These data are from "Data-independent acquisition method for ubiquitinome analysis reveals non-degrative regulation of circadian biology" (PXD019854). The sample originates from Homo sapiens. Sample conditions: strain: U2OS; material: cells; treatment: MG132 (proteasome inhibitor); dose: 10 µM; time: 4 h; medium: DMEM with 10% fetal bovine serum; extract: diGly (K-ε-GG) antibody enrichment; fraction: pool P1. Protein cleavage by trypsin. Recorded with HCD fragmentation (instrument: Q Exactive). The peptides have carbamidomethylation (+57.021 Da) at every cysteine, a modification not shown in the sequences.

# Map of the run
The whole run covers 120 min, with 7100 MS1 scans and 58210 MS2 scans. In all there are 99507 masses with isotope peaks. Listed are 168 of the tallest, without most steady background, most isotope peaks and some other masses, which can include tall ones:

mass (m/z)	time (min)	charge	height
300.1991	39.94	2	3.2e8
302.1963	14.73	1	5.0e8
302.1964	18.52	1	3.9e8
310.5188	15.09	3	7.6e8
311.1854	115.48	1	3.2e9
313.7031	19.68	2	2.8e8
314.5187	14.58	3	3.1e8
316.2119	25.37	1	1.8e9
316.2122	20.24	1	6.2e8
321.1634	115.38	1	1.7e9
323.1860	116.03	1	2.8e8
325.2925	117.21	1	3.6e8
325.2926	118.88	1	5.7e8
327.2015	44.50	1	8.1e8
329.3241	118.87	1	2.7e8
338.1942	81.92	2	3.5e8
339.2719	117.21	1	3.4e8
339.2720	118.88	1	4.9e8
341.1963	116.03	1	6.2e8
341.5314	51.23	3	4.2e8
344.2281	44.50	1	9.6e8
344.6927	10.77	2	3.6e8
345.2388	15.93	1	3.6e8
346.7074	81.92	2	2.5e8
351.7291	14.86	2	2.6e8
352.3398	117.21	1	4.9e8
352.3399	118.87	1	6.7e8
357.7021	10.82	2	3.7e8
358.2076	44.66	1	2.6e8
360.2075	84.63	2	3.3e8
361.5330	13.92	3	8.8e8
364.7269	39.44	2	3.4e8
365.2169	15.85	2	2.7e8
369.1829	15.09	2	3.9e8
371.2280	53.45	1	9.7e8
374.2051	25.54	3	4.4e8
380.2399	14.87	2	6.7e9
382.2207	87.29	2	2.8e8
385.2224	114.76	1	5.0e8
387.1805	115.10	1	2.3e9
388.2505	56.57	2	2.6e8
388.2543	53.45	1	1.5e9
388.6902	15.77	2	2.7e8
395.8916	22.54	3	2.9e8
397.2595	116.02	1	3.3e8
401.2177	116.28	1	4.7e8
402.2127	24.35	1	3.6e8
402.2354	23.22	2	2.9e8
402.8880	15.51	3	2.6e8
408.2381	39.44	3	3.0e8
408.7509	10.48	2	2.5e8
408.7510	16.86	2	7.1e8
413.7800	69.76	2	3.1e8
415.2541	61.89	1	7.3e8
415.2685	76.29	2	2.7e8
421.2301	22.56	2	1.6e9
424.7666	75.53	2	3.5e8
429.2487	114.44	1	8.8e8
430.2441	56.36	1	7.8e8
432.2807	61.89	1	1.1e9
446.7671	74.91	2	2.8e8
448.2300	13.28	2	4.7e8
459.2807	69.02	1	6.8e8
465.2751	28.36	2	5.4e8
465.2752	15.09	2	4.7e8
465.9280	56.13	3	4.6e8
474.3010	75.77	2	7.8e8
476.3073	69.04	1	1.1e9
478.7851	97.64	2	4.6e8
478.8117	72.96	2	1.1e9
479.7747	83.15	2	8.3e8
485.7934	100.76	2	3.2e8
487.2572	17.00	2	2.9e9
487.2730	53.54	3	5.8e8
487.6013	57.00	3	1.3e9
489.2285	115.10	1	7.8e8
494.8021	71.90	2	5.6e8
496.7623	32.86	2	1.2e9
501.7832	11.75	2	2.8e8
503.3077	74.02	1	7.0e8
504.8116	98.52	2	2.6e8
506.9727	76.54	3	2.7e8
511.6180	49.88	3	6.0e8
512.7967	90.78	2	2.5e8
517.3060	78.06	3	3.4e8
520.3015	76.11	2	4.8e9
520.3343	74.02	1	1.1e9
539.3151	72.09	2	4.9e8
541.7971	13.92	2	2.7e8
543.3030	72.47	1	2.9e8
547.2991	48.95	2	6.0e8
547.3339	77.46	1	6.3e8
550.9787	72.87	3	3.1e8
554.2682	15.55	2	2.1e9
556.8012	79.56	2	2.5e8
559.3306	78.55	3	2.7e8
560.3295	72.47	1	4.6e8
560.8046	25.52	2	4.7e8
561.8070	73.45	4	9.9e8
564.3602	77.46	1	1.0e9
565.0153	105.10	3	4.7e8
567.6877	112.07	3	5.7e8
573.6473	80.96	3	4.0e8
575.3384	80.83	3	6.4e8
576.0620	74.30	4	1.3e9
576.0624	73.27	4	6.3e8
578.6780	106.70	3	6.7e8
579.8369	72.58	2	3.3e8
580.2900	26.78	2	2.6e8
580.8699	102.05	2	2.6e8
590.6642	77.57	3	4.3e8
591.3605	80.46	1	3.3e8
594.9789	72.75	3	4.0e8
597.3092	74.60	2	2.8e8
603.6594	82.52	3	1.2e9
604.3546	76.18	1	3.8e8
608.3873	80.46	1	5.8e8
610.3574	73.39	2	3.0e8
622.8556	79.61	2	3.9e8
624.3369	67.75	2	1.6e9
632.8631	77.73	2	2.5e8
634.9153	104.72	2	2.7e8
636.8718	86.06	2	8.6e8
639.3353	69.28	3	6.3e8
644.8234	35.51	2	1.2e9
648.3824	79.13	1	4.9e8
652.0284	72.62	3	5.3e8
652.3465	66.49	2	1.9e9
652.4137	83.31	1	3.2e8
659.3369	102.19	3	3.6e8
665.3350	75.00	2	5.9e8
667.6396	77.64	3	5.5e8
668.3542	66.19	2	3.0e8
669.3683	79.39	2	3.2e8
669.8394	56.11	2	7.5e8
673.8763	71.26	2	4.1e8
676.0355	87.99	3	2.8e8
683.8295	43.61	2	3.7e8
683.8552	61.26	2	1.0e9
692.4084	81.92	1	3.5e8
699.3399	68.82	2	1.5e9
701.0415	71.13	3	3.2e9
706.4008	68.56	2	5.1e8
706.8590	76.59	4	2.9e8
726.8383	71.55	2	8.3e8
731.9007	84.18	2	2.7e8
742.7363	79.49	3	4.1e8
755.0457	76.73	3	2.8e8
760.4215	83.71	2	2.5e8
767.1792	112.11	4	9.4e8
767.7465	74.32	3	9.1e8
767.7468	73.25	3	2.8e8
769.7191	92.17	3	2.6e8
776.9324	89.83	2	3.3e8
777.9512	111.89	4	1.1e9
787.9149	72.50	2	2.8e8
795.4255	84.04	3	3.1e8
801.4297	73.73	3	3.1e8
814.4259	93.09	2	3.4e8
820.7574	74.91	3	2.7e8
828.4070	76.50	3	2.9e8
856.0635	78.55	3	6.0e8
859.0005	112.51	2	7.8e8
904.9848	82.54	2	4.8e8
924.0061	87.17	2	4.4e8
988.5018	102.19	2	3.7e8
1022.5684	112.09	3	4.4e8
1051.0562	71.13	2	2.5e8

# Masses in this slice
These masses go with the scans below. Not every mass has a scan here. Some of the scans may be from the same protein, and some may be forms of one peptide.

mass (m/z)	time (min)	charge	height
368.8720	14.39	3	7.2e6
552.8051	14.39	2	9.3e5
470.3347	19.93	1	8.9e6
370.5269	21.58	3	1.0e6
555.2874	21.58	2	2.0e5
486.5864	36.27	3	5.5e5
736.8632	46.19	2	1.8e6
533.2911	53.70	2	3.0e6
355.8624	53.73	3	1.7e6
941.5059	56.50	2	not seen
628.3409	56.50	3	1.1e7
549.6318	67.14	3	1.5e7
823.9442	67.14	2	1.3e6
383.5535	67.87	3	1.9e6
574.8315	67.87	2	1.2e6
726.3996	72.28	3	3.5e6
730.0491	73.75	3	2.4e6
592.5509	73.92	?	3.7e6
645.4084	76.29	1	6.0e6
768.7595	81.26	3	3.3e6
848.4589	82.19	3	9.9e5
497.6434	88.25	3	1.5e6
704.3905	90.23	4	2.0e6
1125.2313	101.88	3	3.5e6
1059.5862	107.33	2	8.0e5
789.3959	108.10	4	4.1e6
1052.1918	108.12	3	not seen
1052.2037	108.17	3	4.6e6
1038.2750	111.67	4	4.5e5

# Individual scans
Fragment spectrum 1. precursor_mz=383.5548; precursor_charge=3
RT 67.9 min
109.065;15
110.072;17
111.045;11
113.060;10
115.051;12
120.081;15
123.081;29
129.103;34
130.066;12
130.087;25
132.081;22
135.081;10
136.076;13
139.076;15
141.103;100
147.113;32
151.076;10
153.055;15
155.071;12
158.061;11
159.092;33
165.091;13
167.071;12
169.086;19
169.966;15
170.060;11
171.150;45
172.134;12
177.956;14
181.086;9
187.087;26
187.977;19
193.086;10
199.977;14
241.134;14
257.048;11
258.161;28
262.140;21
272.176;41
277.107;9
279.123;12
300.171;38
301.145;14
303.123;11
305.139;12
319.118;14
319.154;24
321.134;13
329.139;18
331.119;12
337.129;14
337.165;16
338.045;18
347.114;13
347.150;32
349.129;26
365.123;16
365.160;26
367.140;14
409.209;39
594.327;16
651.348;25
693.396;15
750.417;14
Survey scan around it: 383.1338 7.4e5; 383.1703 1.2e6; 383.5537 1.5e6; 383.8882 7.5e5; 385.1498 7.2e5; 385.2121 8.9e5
Peptide: LWVVK[GG]FDK, 99%
Source protein: Stalled ribosome sensor GCN1 (GCN1, Q92616)
Matched peaks: imm. F 120.081 | y1-H2O 129.103 | y1-NH3 130.087 | y1 147.113 | imm. W 159.092 | y2 262.140 | a2 272.176 | b2 300.171 | y3 409.209 | y4 651.348 | y5 750.417

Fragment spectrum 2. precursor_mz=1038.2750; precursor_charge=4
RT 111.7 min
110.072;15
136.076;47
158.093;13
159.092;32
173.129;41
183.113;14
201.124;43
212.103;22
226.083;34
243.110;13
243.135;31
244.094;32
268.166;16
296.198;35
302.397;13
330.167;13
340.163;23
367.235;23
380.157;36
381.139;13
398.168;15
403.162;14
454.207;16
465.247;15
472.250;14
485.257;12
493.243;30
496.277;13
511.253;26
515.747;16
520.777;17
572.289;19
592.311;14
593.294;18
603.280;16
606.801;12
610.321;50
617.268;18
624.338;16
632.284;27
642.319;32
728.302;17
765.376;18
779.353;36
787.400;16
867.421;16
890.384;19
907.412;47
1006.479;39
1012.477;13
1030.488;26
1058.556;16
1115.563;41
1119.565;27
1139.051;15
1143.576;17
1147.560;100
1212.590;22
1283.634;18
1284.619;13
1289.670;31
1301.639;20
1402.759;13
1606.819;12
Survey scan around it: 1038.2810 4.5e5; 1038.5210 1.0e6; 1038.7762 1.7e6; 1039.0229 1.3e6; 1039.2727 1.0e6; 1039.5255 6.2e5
Peptide: ENPGLVEQYLSAILSLEPNQNYAGM[Oxidation]LGLLVQFCTSHK, 99%
Source protein: Stalled ribosome sensor GCN1 (GCN1, Q92616)
Matched peaks: imm. H 110.072 | imm. Y 136.076 | int. LS-CO 173.129 | int. LS-H2O 183.113 | int. LS 201.124 | int. NP 212.103 | b2-H2O 226.083 | int. NQ 243.110 | int. LE 243.135 | b2 244.094 | int. PGL 268.166 | int. SLE 330.167 | int. PNQ 340.163 | int. PGLV 367.235 | b4-H2O 380.157 | b4-NH3 381.139 | b4 398.168 | y7++ 454.207 | y4 472.250 | b5-H2O 493.243 | int. PGLVE 496.277 | b5 511.253 | b6-H2O 592.311 | b6-NH3 593.294 | b6 610.321 | int. PNQNY 617.268 | int. PGLVEQ 624.338 | y5 632.284 | y20+++ 765.376 | y6 779.353 | b8 867.421 | y7-NH3 890.384 | y7 907.412 | y8 1006.479 | b9-H2O 1012.477 | b9 1030.488 | y20-CH4SO++ 1115.563 | y9 1119.565 | y20-NH3++ 1139.051 | b10 1143.576 | y20++ 1147.560 | b11-H2O 1212.590 | b12-H2O 1283.634 | b12-NH3 1284.619 | y11 1289.670 | b12 1301.639 | y12 1402.759 | y14 1606.819

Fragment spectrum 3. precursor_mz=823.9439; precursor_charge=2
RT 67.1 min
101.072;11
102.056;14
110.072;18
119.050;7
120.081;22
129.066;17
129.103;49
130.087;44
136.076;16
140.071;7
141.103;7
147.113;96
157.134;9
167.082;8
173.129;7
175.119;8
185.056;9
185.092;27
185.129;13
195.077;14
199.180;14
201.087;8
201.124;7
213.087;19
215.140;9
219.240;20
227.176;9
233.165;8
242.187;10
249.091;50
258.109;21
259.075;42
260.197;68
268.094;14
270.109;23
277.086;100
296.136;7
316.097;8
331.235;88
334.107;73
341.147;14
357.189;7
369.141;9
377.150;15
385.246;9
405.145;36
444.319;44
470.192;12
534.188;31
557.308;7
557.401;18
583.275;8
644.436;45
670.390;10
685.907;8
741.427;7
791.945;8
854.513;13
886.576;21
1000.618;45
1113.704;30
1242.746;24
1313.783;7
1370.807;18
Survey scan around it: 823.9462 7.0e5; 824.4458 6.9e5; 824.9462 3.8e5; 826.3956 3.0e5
Peptide: M[Oxidation]EGAEINK[GG]SLLALK, 99%
Source protein: Kinesin-like protein KIF2C (KIF2C, Q99661)
Matched peaks: int. GA-CO 101.072 | imm. E 102.056 | int. GA 129.066 | y1-H2O 129.103 | y1-NH3 130.087 | y1 147.113 | int. LA-CO 157.134 | int. SL-CO 173.129 | int. LA 185.129 | int. LL-CO 199.180 | int. AE 201.087 | int. SL 201.124 | b2-CH4SO 213.087 | int. LL 227.176 | y2-H2O 242.187 | a2 249.091 | int. EGA 258.109 | b2-H2O 259.075 | y2 260.197 | b3-CH4SO 270.109 | b2 277.086 | b3-H2O 316.097 | y3 331.235 | b3 334.107 | b4-CH4SO 341.147 | int. NK[GG] 357.189 | a4 377.150 | int. SLLA 385.246 | b4 405.145 | y4 444.319 | b5-CH4SO 470.192 | b5 534.188 | int. INK[GG]S 557.308 | y5 557.401 | b6-CH4SO 583.275 | y6 644.436 | y12++ 685.907 | y13-H2O++ 741.427 | precursor-CH4SO++ 791.945 | y7 886.576 | y8 1000.618 | y9 1113.704 | y10 1242.746 | y11 1313.783 | y12 1370.807

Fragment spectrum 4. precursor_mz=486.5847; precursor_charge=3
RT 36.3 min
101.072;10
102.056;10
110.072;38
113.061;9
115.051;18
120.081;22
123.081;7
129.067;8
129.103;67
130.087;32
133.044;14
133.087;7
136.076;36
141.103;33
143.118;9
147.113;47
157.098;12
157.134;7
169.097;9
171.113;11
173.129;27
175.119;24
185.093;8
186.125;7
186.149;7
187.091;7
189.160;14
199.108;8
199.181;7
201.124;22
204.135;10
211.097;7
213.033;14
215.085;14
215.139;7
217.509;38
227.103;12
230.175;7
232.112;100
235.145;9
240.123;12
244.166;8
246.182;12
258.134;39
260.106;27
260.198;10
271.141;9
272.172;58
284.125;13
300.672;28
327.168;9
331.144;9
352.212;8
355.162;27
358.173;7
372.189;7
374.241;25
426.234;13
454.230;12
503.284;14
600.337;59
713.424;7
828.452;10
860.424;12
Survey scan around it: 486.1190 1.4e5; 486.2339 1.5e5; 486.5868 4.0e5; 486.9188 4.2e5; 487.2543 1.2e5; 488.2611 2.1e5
Peptide: CVAGK[GG]DLPEGAVK, 99%
Source protein: Stalled ribosome sensor GCN1 (GCN1, Q92616)
Matched peaks: imm. E 102.056 | y1-H2O 129.103 | y1-NH3 130.087 | a1 133.044 | y1 147.113 | a2 232.112 | y2 246.182 | b2 260.106 | int. PEG 284.125 | y6++ 300.672 | b3 331.144 | int. PEGA 355.162 | y4 374.241 | int. PEGAV 454.230 | y5 503.284 | y6 600.337 | y7 713.424 | y8 828.452

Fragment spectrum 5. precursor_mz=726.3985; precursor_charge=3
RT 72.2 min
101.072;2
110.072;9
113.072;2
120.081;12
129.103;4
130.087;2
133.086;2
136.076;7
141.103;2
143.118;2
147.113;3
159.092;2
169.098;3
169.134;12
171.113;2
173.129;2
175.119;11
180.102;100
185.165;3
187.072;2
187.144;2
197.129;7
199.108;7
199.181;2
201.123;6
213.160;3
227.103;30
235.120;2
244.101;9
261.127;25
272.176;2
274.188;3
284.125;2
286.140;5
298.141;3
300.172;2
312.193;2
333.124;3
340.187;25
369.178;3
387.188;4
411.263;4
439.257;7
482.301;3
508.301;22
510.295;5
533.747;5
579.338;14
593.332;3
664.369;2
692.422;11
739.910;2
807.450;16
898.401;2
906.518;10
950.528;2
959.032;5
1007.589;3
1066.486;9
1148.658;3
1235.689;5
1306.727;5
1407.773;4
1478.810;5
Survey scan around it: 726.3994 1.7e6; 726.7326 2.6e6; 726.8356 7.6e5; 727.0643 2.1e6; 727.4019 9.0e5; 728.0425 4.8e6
Peptide: LM[Oxidation]PEIVATASK[GG]VDIAPHVR, 99%
Source protein: Stalled ribosome sensor GCN1 (GCN1, Q92616)
Matched peaks: imm. H 110.072 | y1 175.119 | b2-CH4SO 197.129 | b2 261.127 | y2 274.188 | int. PEI 340.187 | int. PEIV 439.257 | y4 508.301 | int. PEIVA 510.295 | y5 579.338 | y6 692.422 | y13++ 739.910 | y7 807.450 | y8 906.518 | y17-NH3++ 950.528 | y17++ 959.032 | y9 1148.658 | y10 1235.689 | y11 1306.727 | y12 1407.773 | y13 1478.810

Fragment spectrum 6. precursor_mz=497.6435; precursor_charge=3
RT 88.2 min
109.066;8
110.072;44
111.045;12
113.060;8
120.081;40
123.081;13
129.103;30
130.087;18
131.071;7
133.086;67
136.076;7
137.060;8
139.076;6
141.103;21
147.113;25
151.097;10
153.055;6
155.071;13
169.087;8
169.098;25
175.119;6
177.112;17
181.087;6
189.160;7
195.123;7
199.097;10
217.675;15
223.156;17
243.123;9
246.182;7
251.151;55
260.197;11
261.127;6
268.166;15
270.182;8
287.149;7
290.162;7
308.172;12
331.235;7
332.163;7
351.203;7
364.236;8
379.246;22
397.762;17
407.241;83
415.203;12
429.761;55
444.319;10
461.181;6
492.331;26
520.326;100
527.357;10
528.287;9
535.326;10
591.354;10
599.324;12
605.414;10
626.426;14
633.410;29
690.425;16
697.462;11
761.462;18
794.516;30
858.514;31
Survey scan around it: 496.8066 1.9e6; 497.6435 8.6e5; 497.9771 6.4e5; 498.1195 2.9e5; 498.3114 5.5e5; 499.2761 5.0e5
Peptide: HLGVILPAVM[Oxidation]LALK, 99%
Source protein: Stalled ribosome sensor GCN1 (GCN1, Q92616)
Matched peaks: imm. H 110.072 | y1-H2O 129.103 | y1-NH3 130.087 | int. PA-CO 141.103 | y1 147.113 | int. PA 169.098 | a2 223.156 | b2 251.151 | y2 260.197 | int. M[Oxidation]L 261.127 | int. PAV 268.166 | int. LGV 270.182 | b3-H2O 290.162 | b3 308.172 | y3 331.235 | int. M[Oxidation]LA 332.163 | a4 379.246 | y8-CH4SO++ 397.762 | b4 407.241 | int. PAVM[Oxidation] 415.203 | y8++ 429.761 | y4 444.319 | a5 492.331 | b5 520.326 | y5-CH4SO 527.357 | int. PAVM[Oxidation]L 528.287 | y5 591.354 | int. PAVM[Oxidation]LA 599.324 | a6 605.414 | y6-CH4SO 626.426 | b6 633.410 | y6 690.425 | y7-CH4SO 697.462 | y7 761.462 | y8-CH4SO 794.516 | y8 858.514

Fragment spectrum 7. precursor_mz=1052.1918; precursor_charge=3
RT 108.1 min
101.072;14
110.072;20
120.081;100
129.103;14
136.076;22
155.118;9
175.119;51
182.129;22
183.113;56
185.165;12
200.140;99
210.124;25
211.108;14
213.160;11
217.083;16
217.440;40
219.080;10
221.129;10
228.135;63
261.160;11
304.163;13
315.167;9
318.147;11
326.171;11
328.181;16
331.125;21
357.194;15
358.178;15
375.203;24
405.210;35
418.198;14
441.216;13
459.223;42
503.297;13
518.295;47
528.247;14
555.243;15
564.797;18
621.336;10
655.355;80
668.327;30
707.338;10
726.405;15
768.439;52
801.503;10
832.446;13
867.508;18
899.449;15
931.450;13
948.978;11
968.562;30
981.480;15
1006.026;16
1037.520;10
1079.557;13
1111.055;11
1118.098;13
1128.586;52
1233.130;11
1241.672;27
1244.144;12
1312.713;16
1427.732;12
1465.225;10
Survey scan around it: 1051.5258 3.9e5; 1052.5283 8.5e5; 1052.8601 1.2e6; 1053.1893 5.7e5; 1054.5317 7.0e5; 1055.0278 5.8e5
Peptide: QVFTSEK[GG]FLVM[Oxidation]ASEDALCTVLHLTER, 99%
Source protein: Stalled ribosome sensor GCN1 (GCN1, Q92616)
Matched peaks: a1 101.072 | imm. H 110.072 | imm. F 120.081 | y1 175.119 | int. LV-CO 185.165 | a2 200.140 | b2-H2O 210.124 | b2-NH3 211.108 | int. LV 213.160 | int. SE 217.083 | int. M[Oxidation]A 219.080 | b2 228.135 | int. FL 261.160 | y2 304.163 | int. VM[Oxidation]A 318.147 | y5++ 328.181 | b3-H2O 357.194 | b3-NH3 358.178 | b3 375.203 | y3 405.210 | b4-NH3 459.223 | int. K[GG]FL 503.297 | y4 518.295 | y9++ 564.797 | y10++ 621.336 | y5 655.355 | y6 768.439 | y7 867.508 | y16-CH4SO++ 899.449 | y16++ 931.450 | y8 968.562 | y18++ 1037.520 | y19++ 1111.055 | y9 1128.586 | y10 1241.672 | y11 1312.713 | y12 1427.732

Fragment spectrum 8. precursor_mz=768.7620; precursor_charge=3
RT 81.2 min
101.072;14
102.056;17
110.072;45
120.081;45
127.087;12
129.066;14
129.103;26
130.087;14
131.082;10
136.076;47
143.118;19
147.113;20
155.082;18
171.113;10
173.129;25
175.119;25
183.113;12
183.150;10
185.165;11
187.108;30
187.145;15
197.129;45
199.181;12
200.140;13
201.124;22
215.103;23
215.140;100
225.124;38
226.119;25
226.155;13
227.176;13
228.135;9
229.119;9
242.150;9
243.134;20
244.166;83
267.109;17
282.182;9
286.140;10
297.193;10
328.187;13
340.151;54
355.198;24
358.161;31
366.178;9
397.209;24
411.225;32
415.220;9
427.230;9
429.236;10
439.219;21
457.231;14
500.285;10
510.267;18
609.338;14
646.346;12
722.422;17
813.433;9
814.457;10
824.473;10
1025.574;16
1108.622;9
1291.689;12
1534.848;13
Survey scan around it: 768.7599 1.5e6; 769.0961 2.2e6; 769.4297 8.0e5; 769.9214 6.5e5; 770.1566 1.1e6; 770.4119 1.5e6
Peptide: EIDVISIPSK[GG]CLLLVHEPK, 99%
Source protein: Kinesin-like protein KIF2C (KIF2C, Q99661)
Matched peaks: a1 102.056 | imm. H 110.072 | y1-H2O 129.103 | y1-NH3 130.087 | y1 147.113 | int. IS-CO 173.129 | int. IS-H2O 183.113 | y3++ 187.108 | int. LL-CO 199.181 | int. IS 201.124 | int. DV 215.103 | a2 215.140 | b2-H2O 225.124 | y2-H2O 226.155 | int. LL 227.176 | int. ID 229.119 | b2 243.134 | y2 244.166 | int. HE 267.109 | int. IDV 328.187 | b3-H2O 340.151 | y3-H2O 355.198 | b3 358.161 | int. VHE 366.178 | int. DVIS 415.220 | int. PSK[GG] 427.230 | a4 429.236 | b4-H2O 439.219 | b4 457.231 | y4 510.267 | y5 609.338 | y6 722.422 | int. PSK[GG]CLL 813.433 | y13++ 824.473 | y9 1108.622 | y12 1534.848

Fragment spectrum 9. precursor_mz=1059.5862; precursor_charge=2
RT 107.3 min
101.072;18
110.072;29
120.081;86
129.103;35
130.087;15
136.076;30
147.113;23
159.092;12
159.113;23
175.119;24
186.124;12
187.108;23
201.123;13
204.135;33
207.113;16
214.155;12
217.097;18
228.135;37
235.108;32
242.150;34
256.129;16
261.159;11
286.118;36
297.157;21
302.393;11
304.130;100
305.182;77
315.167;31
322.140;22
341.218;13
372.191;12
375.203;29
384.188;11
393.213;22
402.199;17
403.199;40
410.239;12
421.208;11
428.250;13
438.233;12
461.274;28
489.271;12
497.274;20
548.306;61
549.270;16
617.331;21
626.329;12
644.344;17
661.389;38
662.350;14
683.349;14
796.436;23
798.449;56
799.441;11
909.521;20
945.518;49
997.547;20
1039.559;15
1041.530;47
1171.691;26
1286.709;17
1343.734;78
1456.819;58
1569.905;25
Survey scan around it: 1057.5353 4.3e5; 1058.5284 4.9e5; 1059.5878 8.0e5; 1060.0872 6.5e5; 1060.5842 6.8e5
Peptide: FSSVQLLGDLLFHISGVTGK, 99%
Source protein: Stalled ribosome sensor GCN1 (GCN1, Q92616)
Matched peaks: imm. Q 101.072 | imm. H 110.072 | imm. F 120.081 | y1-H2O 129.103 | y1-NH3 130.087 | y1 147.113 | y2-H2O 186.124 | y2-NH3 187.108 | int. IS 201.123 | y2 204.135 | a2 207.113 | int. QL-CO 214.155 | b2-H2O 217.097 | int. VQ 228.135 | b2 235.108 | int. QL 242.150 | int. LF 261.159 | int. SVQ-H2O 297.157 | b3-H2O 304.130 | y3 305.182 | int. SVQ 315.167 | b3 322.140 | int. VQL 341.218 | a4 393.213 | int. SSVQ 402.199 | b4-H2O 403.199 | b4 421.208 | int. SVQL 428.250 | y5 461.274 | int. DLLF 489.271 | y6 548.306 | b5 549.270 | b6-H2O 644.344 | y7 661.389 | b6 662.350 | y8 798.449 | y9 945.518 | y11 1171.691 | y12 1286.709 | y13 1343.734 | y14 1456.819 | y15 1569.905

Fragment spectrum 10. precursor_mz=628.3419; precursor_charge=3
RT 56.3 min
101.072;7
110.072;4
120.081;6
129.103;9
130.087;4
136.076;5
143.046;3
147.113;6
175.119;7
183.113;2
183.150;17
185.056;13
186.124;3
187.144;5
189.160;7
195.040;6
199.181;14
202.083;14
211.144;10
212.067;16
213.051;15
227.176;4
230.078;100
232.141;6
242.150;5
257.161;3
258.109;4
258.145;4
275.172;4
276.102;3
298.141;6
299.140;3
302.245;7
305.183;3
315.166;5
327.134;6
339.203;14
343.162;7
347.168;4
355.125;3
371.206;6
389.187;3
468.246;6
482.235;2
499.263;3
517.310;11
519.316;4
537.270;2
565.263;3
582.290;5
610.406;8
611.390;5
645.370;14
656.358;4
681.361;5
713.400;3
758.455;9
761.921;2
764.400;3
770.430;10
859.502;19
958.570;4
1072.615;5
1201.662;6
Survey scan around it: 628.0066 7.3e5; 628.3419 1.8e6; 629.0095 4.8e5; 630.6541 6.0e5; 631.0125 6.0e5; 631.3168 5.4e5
Peptide: DNLPLQENVTIQK[GG]QK picked at isotope +1, 99%
Source protein: Kinesin-like protein KIF2C (KIF2C, Q99661)
Matched peaks: imm. Q 101.072 | y1-H2O 129.103 | y1-NH3 130.087 | y1 147.113 | int. LP-CO 183.150 | a2 202.083 | int. LP 211.144 | b2-H2O 212.067 | b2-NH3 213.051 | b2 230.078 | int. LQ 242.150 | y2-H2O 257.161 | int. QE 258.109 | y2-NH3 258.145 | y2 275.172 | a3 315.166 | int. PLQ 339.203 | b3 343.162 | int. QK[GG] 371.206 | int. PLQE 468.246 | int. QK[GG]Q 499.263 | y3 517.310 | int. PLQEN 582.290 | y4 645.370 | y10-H2O++ 656.358 | b6 681.361 | y5 758.455 | y12-NH3++ 761.921 | y12++ 770.430 | y6 859.502 | y7 958.570 | y8 1072.615 | y9 1201.662

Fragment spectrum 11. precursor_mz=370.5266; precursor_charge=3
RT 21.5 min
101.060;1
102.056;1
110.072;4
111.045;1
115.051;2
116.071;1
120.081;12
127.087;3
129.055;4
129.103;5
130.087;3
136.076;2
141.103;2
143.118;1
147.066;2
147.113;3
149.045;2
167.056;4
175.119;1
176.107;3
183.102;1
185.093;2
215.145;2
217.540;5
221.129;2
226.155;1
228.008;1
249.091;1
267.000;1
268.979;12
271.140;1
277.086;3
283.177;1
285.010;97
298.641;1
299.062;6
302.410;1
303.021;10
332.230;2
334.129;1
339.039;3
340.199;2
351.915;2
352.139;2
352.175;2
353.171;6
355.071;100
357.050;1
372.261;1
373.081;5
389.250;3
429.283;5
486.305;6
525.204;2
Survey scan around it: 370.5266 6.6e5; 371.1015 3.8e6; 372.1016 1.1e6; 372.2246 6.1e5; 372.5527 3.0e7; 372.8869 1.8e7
Peptide: FTM[Oxidation]EVPK[GG]K, 85%; FTM[Oxidation]EVPKK[GG], 5%
Source protein: Stalled ribosome sensor GCN1 (GCN1, Q92616)
Matched peaks for the leading candidate: imm. E 102.056 | imm. F 120.081 | y1-H2O 129.103 | y1-NH3 130.087 | y1 147.113 | a2 221.129 | y2 389.250 | y3 486.305 | b4 525.204

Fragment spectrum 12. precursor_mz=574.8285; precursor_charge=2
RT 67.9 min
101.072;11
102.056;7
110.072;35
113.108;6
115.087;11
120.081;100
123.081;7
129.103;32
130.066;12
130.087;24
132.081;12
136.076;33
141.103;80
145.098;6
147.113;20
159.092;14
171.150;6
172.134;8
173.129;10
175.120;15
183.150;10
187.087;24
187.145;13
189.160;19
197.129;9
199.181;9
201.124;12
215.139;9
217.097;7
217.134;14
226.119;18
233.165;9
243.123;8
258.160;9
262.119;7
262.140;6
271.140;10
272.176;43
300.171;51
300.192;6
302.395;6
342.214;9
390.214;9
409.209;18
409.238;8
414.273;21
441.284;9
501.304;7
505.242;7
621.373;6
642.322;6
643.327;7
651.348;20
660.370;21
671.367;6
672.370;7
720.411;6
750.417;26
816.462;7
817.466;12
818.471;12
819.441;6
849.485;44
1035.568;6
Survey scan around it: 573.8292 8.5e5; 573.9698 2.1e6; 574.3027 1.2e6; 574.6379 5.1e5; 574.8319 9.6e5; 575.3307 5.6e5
Same neutral mass as scan 1, at another charge and at about the same time. The peaks in common include scan 1's b2, y1, y2, y3, y4 and y5.
Peptide: LWVVK[GG]FDK, 99%
Source protein: Stalled ribosome sensor GCN1 (GCN1, Q92616)
Matched peaks: imm. F 120.081 | y1-H2O 129.103 | y1-NH3 130.087 | y1 147.113 | imm. W 159.092 | y2 262.140 | a2 272.176 | b2 300.171 | y3 409.209 | int. VVK[GG] 441.284 | int. K[GG]FD 505.242 | y4 651.348 | y5 750.417 | y6 849.485 | y7 1035.568

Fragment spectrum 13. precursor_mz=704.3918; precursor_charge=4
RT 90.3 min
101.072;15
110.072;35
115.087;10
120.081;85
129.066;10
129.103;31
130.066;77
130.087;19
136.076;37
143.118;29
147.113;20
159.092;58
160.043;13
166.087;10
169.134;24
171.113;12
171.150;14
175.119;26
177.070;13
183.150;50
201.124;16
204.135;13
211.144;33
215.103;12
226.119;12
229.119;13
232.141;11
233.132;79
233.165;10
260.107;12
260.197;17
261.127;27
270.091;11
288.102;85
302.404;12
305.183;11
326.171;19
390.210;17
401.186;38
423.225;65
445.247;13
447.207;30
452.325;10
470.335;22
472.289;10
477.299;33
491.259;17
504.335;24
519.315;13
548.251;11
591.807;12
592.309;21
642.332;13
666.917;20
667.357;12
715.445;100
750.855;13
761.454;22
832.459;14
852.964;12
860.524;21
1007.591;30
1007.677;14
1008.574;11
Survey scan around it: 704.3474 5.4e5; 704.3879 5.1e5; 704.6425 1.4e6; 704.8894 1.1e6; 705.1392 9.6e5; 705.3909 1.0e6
Peptide: M[Oxidation]IWWANK[GG]DPLPPLDPQAIKPILK, 90%
Source protein: Stalled ribosome sensor GCN1 (GCN1, Q92616)
Matched peaks: imm. Q 101.072 | y1-H2O 129.103 | y1-NH3 130.087 | y1 147.113 | imm. W 159.092 | a2 233.132 | y2 260.197 | b2 261.127 | int. DPL 326.171 | int. DPLP 423.225 | b3 447.207 | y4-H2O 452.325 | y4 470.335 | y13+++ 477.299 | y9++ 504.335 | y12++ 666.917 | y13++ 715.445

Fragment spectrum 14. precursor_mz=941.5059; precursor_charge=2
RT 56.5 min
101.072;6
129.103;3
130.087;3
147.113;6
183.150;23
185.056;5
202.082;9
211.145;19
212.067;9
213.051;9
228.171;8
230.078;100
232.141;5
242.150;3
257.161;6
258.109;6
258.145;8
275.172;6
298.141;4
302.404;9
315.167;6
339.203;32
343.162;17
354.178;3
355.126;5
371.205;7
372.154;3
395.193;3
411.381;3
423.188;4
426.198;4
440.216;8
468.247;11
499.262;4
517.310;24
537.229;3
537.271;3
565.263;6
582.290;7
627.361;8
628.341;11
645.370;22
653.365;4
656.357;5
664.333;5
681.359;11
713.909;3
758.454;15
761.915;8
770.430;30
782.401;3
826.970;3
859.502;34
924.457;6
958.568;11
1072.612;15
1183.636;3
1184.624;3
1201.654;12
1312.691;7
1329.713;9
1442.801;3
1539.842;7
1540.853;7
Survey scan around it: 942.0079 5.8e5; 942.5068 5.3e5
Peptide: DNLPLQENVTIQK[GG]QK, 99%
Source protein: Kinesin-like protein KIF2C (KIF2C, Q99661)
Matched peaks: imm. Q 101.072 | y1-H2O 129.103 | y1-NH3 130.087 | y1 147.113 | int. LP-CO 183.150 | a2 202.082 | int. LP 211.145 | b2-H2O 212.067 | b2-NH3 213.051 | b2 230.078 | int. LQ 242.150 | y2-H2O 257.161 | int. QE 258.109 | y2-NH3 258.145 | y2 275.172 | a3 315.167 | int. PLQ 339.203 | b3 343.162 | int. QK[GG] 371.205 | int. QEN 372.154 | b4-NH3 423.188 | b4 440.216 | int. PLQE 468.247 | int. QK[GG]Q 499.262 | y3 517.310 | int. PLQEN 582.290 | y4-H2O 627.361 | y4-NH3 628.341 | y4 645.370 | a6 653.365 | y10-H2O++ 656.357 | b6-NH3 664.333 | b6 681.359 | y5 758.454 | y12-NH3++ 761.915 | y12++ 770.430 | y13++ 826.970 | y6 859.502 | y7 958.568 | y8 1072.612 | y9-H2O 1183.636 | y9-NH3 1184.624 | y9 1201.654 | y10-NH3 1312.691 | y10 1329.713 | y11 1442.801 | y12 1539.842 | y12 iso1 1540.853

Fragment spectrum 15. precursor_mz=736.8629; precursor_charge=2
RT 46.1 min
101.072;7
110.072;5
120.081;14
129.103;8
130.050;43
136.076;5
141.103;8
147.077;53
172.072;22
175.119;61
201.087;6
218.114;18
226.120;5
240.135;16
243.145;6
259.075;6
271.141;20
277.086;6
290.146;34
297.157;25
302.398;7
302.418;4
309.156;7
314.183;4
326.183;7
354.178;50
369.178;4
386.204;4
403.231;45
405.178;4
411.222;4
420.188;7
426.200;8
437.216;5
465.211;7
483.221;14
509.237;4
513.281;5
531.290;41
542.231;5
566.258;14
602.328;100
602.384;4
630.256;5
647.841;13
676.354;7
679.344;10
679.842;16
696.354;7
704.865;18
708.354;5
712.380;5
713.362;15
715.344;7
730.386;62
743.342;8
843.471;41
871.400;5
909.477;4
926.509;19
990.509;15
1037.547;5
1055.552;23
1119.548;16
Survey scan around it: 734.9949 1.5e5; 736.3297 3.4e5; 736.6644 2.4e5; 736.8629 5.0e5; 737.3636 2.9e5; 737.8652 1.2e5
Peptide: [Gln->pyro-Glu]-QK[GG]EM[Oxidation]LQAQLDR, 99%
Source protein: Stalled ribosome sensor GCN1 (GCN1, Q92616)
Matched peaks: imm. Q 101.072 | y1 175.119 | int. EM[Oxidation]-H2O 259.075 | int. EM[Oxidation] 277.086 | y2 290.146 | a2 326.183 | b2 354.178 | y3-NH3 386.204 | y3 403.231 | b3-H2O 465.211 | b3 483.221 | y4-H2O 513.281 | y4 531.290 | b4-CH4SO 566.258 | y5 602.328 | b4 630.256 | b5-CH4SO 679.344 | precursor-CH4SO++ 704.865 | y6-H2O 712.380 | y6-NH3 713.362 | a5 715.344 | y6 730.386 | b5 743.342 | y7 843.471 | b6 871.400 | y8-CH4SO 926.509 | y8 990.509 | y9-CH4SO 1055.552 | y9 1119.548

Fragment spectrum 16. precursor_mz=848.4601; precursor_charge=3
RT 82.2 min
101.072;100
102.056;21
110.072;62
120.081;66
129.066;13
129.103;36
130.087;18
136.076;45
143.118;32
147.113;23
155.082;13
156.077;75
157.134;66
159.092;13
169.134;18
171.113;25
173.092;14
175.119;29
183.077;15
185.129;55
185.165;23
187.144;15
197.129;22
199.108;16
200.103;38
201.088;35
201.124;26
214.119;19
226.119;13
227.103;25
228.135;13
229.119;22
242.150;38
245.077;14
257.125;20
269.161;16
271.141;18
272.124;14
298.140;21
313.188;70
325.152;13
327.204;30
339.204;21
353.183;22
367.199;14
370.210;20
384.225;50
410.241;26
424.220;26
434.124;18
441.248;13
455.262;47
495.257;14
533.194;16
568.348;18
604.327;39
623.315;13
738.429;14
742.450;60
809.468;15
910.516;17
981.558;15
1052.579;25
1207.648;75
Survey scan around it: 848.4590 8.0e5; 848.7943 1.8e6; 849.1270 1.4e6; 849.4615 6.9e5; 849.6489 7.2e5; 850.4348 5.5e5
Peptide: ALQAAIQQLAEAQPEATAK[GG]NLLH, 99%
Source protein: Stalled ribosome sensor GCN1 (GCN1, Q92616)
Matched peaks: imm. Q 101.072 | imm. E 102.056 | imm. H 110.072 | y1 156.077 | a2 157.134 | b2 185.129 | y2 269.161 | int. QAA 271.141 | int. AEA 272.124 | int. PEA 298.140 | b3 313.188 | b4-NH3 367.199 | int. IQQ 370.210 | b4 384.225 | int. AIQQ 441.248 | b5 455.262 | b6 568.348 | y10++ 604.327 | y5 738.429 | y6 809.468 | y7 910.516 | y8 981.558 | y10 1207.648

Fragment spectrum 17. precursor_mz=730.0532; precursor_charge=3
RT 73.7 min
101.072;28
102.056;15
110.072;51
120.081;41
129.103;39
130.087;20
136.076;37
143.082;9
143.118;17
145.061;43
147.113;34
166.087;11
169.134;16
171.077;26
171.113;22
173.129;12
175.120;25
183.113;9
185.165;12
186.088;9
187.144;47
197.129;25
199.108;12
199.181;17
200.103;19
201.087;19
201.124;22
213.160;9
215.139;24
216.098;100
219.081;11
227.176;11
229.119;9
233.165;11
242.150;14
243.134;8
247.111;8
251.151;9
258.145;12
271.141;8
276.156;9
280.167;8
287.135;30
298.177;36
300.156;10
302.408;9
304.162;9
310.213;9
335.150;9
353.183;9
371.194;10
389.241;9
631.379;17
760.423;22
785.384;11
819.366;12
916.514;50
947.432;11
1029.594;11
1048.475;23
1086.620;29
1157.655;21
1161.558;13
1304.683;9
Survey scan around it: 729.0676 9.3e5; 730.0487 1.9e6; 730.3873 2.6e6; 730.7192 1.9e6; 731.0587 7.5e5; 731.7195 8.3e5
Peptide: SGAAQGLAEVM[Oxidation]AGLGVEK[GG]LEK, 90%
Source protein: Stalled ribosome sensor GCN1 (GCN1, Q92616)
Matched peaks: imm. Q 101.072 | imm. E 102.056 | y1-H2O 129.103 | y1-NH3 130.087 | b2 145.061 | y1 147.113 | int. GAA 200.103 | b3 216.098 | int. GLA 242.150 | y2-H2O 258.145 | int. AAQ 271.141 | y2 276.156 | b4 287.135 | int. AEV 300.156 | int. GLAE 371.194 | y3 389.241 | y4 631.379 | y5 760.423 | b9 785.384 | y7 916.514 | y8 1029.594 | y9 1086.620 | y10 1157.655 | y11 1304.683

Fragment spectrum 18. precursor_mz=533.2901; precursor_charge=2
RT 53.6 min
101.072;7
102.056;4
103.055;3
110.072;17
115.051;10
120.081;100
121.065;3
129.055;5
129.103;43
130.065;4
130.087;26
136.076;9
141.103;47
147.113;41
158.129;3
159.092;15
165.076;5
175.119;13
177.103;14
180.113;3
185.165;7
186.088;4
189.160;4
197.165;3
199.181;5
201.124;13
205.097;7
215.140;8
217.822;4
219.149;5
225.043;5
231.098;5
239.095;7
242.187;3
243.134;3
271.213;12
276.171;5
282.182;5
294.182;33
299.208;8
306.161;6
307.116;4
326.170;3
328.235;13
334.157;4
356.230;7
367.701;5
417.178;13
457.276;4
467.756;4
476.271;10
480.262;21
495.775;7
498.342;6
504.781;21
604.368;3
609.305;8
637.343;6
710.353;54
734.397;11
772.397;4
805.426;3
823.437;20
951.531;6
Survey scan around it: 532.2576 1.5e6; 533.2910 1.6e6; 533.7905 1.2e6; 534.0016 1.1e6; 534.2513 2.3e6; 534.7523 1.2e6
Peptide: K[GG]LTEWFK, 99%
Source protein: Stalled ribosome sensor GCN1 (GCN1, Q92616)
Matched peaks: imm. E 102.056 | imm. F 120.081 | y1-H2O 129.103 | y1-NH3 130.087 | y1 147.113 | imm. W 159.092 | int. LT 215.140 | int. TE 231.098 | y2-H2O 276.171 | y2 294.182 | int. WF-CO 306.161 | a2 328.235 | int. WF 334.157 | b2 356.230 | int. TEW 417.178 | b3 457.276 | y3 480.262 | y4 609.305 | y5 710.353 | b5 772.397 | y6-H2O 805.426 | y6 823.437

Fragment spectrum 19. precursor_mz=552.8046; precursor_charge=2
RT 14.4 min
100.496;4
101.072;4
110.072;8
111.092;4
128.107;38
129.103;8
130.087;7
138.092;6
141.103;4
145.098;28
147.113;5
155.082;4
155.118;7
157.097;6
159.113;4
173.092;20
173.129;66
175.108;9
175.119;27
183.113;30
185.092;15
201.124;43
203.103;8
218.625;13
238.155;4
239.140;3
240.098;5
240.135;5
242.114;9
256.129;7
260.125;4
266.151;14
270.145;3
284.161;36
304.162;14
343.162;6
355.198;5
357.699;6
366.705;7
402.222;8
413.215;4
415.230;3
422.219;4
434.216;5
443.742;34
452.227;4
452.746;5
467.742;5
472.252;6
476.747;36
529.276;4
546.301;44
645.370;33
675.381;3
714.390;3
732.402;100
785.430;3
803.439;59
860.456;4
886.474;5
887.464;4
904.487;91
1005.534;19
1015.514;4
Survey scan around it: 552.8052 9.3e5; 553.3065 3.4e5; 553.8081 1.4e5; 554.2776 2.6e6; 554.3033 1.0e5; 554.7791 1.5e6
Peptide: VTTASVK[GG]ER, 99%
Source protein: Stalled ribosome sensor GCN1 (GCN1, Q92616)
Matched peaks: int. TA-CO 145.098 | int. TA-H2O 155.082 | int. TA 173.092 | a2 173.129 | int. TT-CO 175.108 | y1 175.119 | b2-H2O 183.113 | int. TT-H2O 185.092 | b2 201.124 | int. TT 203.103 | int. TAS-H2O 242.114 | int. TAS 260.125 | b3-H2O 284.161 | y2 304.162 | b4-H2O 355.198 | y5-H2O++ 357.699 | y5++ 366.705 | y6++ 402.222 | y7-H2O++ 443.742 | y7++ 452.746 | y3-NH3 529.276 | y3 546.301 | y4 645.370 | y5-H2O 714.390 | y5 732.402 | y6-H2O 785.430 | y6 803.439 | y7-H2O 886.474 | y7-NH3 887.464 | y7 904.487 | y8 1005.534

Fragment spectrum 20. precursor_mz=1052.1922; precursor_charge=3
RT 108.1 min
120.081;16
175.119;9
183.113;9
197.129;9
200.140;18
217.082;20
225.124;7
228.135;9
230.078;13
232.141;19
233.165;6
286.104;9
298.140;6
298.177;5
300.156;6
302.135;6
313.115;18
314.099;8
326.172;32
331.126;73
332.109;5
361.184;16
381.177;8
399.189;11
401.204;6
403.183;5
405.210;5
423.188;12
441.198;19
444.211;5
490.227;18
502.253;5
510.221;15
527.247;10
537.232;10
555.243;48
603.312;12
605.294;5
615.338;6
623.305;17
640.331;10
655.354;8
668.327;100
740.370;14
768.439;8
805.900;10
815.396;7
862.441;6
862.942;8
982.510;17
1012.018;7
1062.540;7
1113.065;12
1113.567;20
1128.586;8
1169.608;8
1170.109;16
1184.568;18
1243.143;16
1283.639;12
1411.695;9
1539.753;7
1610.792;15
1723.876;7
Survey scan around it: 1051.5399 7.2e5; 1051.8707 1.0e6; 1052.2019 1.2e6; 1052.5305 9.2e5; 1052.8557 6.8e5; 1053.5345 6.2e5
Same precursor as scan 7 and at about the same time. The peaks in common include scan 7's b2, y1, y3, y5, y6 and y9.
Peptide: QVFTSEK[GG]FLVM[Oxidation]ASEDALCTVLHLTER, 60%
Source protein: Stalled ribosome sensor GCN1 (GCN1, Q92616), if the peptide is right
Matched peaks: imm. F 120.081 | y1 175.119 | a2 200.140 | b2 228.135 | y3 405.210 | y5 655.354 | y6 768.439 | y9 1128.586 | y13-NH3 1539.753

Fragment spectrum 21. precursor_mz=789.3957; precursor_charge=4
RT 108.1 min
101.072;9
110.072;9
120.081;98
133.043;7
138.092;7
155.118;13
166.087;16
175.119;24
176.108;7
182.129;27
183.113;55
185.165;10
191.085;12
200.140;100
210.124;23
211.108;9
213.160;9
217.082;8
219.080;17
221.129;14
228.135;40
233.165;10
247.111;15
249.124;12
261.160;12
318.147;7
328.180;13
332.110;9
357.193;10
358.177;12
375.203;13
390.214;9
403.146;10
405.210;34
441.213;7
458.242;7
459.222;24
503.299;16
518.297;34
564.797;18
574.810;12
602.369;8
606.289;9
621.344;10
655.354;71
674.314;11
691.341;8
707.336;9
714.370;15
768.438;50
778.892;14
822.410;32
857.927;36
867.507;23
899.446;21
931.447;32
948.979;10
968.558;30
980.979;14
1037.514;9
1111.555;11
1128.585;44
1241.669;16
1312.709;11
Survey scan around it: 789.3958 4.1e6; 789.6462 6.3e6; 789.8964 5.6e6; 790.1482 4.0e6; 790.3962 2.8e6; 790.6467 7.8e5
Same neutral mass as scan 7, in a different charge state and at about the same time. Shared peaks include scan 7's y8, y9, y9++, y10, y10++, y11, y16++ and y18++.
Peptide: QVFTSEK[GG]FLVM[Oxidation]ASEDALCTVLHLTER, 99%
Source protein: Stalled ribosome sensor GCN1 (GCN1, Q92616)
Matched peaks: a1 101.072 | imm. H 110.072 | imm. F 120.081 | imm. C(cam) 133.043 | y1 175.119 | int. LV-CO 185.165 | int. M[Oxidation]A-CO 191.085 | a2 200.140 | b2-H2O 210.124 | b2-NH3 211.108 | int. LV 213.160 | int. SE 217.082 | int. M[Oxidation]A 219.080 | int. FT-CO 221.129 | b2 228.135 | int. FL-CO 233.165 | int. VM[Oxidation] 247.111 | int. FT 249.124 | int. FL 261.160 | int. VM[Oxidation]A 318.147 | y5++ 328.180 | int. SED 332.110 | b3-H2O 357.193 | b3-NH3 358.177 | b3 375.203 | int. K[GG]F 390.214 | int. ASED 403.146 | y3 405.210 | b4-H2O 458.242 | b4-NH3 459.222 | int. K[GG]FL 503.299 | y4 518.297 | y9++ 564.797 | int. K[GG]FLV 602.369 | int. SEK[GG]F 606.289 | y10++ 621.344 | y5 655.354 | b6-H2O 674.314 | y12++ 714.370 | y6 768.438 | y13++ 778.892 | y14++ 822.410 | y15++ 857.927 | y7 867.507 | y16-CH4SO++ 899.446 | y16++ 931.447 | y17-CH4SO++ 948.979 | y8 968.558 | y17++ 980.979 | y18++ 1037.514 | y9-NH3 1111.555 | y9 1128.585 | y10 1241.669 | y11 1312.709

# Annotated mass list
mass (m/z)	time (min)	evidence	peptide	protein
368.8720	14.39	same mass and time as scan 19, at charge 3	VTTASVK[GG]ER	GCN1
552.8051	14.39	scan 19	VTTASVK[GG]ER	GCN1
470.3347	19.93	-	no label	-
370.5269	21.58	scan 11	FTM[Oxidation]EVPK[GG]K (site uncertain)	GCN1
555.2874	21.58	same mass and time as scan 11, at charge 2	FTM[Oxidation]EVPK[GG]K (site uncertain)	GCN1
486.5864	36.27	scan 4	CVAGK[GG]DLPEGAVK	GCN1
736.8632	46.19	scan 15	[Gln->pyro-Glu]-QK[GG]EM[Oxidation]LQAQLDR	GCN1
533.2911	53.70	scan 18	K[GG]LTEWFK	GCN1
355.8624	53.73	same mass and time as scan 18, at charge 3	K[GG]LTEWFK	GCN1
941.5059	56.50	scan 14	DNLPLQENVTIQK[GG]QK	KIF2C
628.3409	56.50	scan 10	DNLPLQENVTIQK[GG]QK picked at isotope +1	KIF2C
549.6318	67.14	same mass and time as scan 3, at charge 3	M[Oxidation]EGAEINK[GG]SLLALK	KIF2C
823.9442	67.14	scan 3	M[Oxidation]EGAEINK[GG]SLLALK	KIF2C
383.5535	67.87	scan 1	LWVVK[GG]FDK	GCN1
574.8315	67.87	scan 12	LWVVK[GG]FDK	GCN1
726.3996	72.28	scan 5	LM[Oxidation]PEIVATASK[GG]VDIAPHVR	GCN1
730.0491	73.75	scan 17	SGAAQGLAEVM[Oxidation]AGLGVEK[GG]LEK	GCN1
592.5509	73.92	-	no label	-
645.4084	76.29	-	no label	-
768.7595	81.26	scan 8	EIDVISIPSK[GG]CLLLVHEPK	KIF2C
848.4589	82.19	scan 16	ALQAAIQQLAEAQPEATAK[GG]NLLH	GCN1
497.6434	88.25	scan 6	HLGVILPAVM[Oxidation]LALK	GCN1
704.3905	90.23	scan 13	M[Oxidation]IWWANK[GG]DPLPPLDPQAIKPILK	GCN1
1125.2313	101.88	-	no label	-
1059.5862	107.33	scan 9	FSSVQLLGDLLFHISGVTGK	GCN1
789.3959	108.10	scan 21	QVFTSEK[GG]FLVM[Oxidation]ASEDALCTVLHLTER	GCN1
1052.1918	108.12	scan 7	QVFTSEK[GG]FLVM[Oxidation]ASEDALCTVLHLTER	GCN1
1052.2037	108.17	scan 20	QVFTSEK[GG]FLVM[Oxidation]ASEDALCTVLHLTER (uncertain)	GCN1, if the peptide is right
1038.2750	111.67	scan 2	ENPGLVEQYLSAILSLEPNQNYAGM[Oxidation]LGLLVQFCTSHK	GCN1

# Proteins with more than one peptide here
- Scans 1, 2, 4, 5, 6, 7, 9, 11, 12, 13, 15, 16, 17, 18, 19 and 21: 14 peptides of Stalled ribosome sensor GCN1 (GCN1, Q92616). These scans cover residues 18-26, 36-48, 69-91, 175-211, 417-430, 523-548, 830-840, 1130-1137, 1714-1753, 1833-1852, 2108-2121 and 2573-2595 of its 2671 residues. Scan 20 may belong here too.
- Scans 3, 8, 10 and 14: 3 peptides of Kinesin-like protein KIF2C (KIF2C, Q99661). These scans cover residues 78-92, 277-295 and 511-524 of its 725 residues.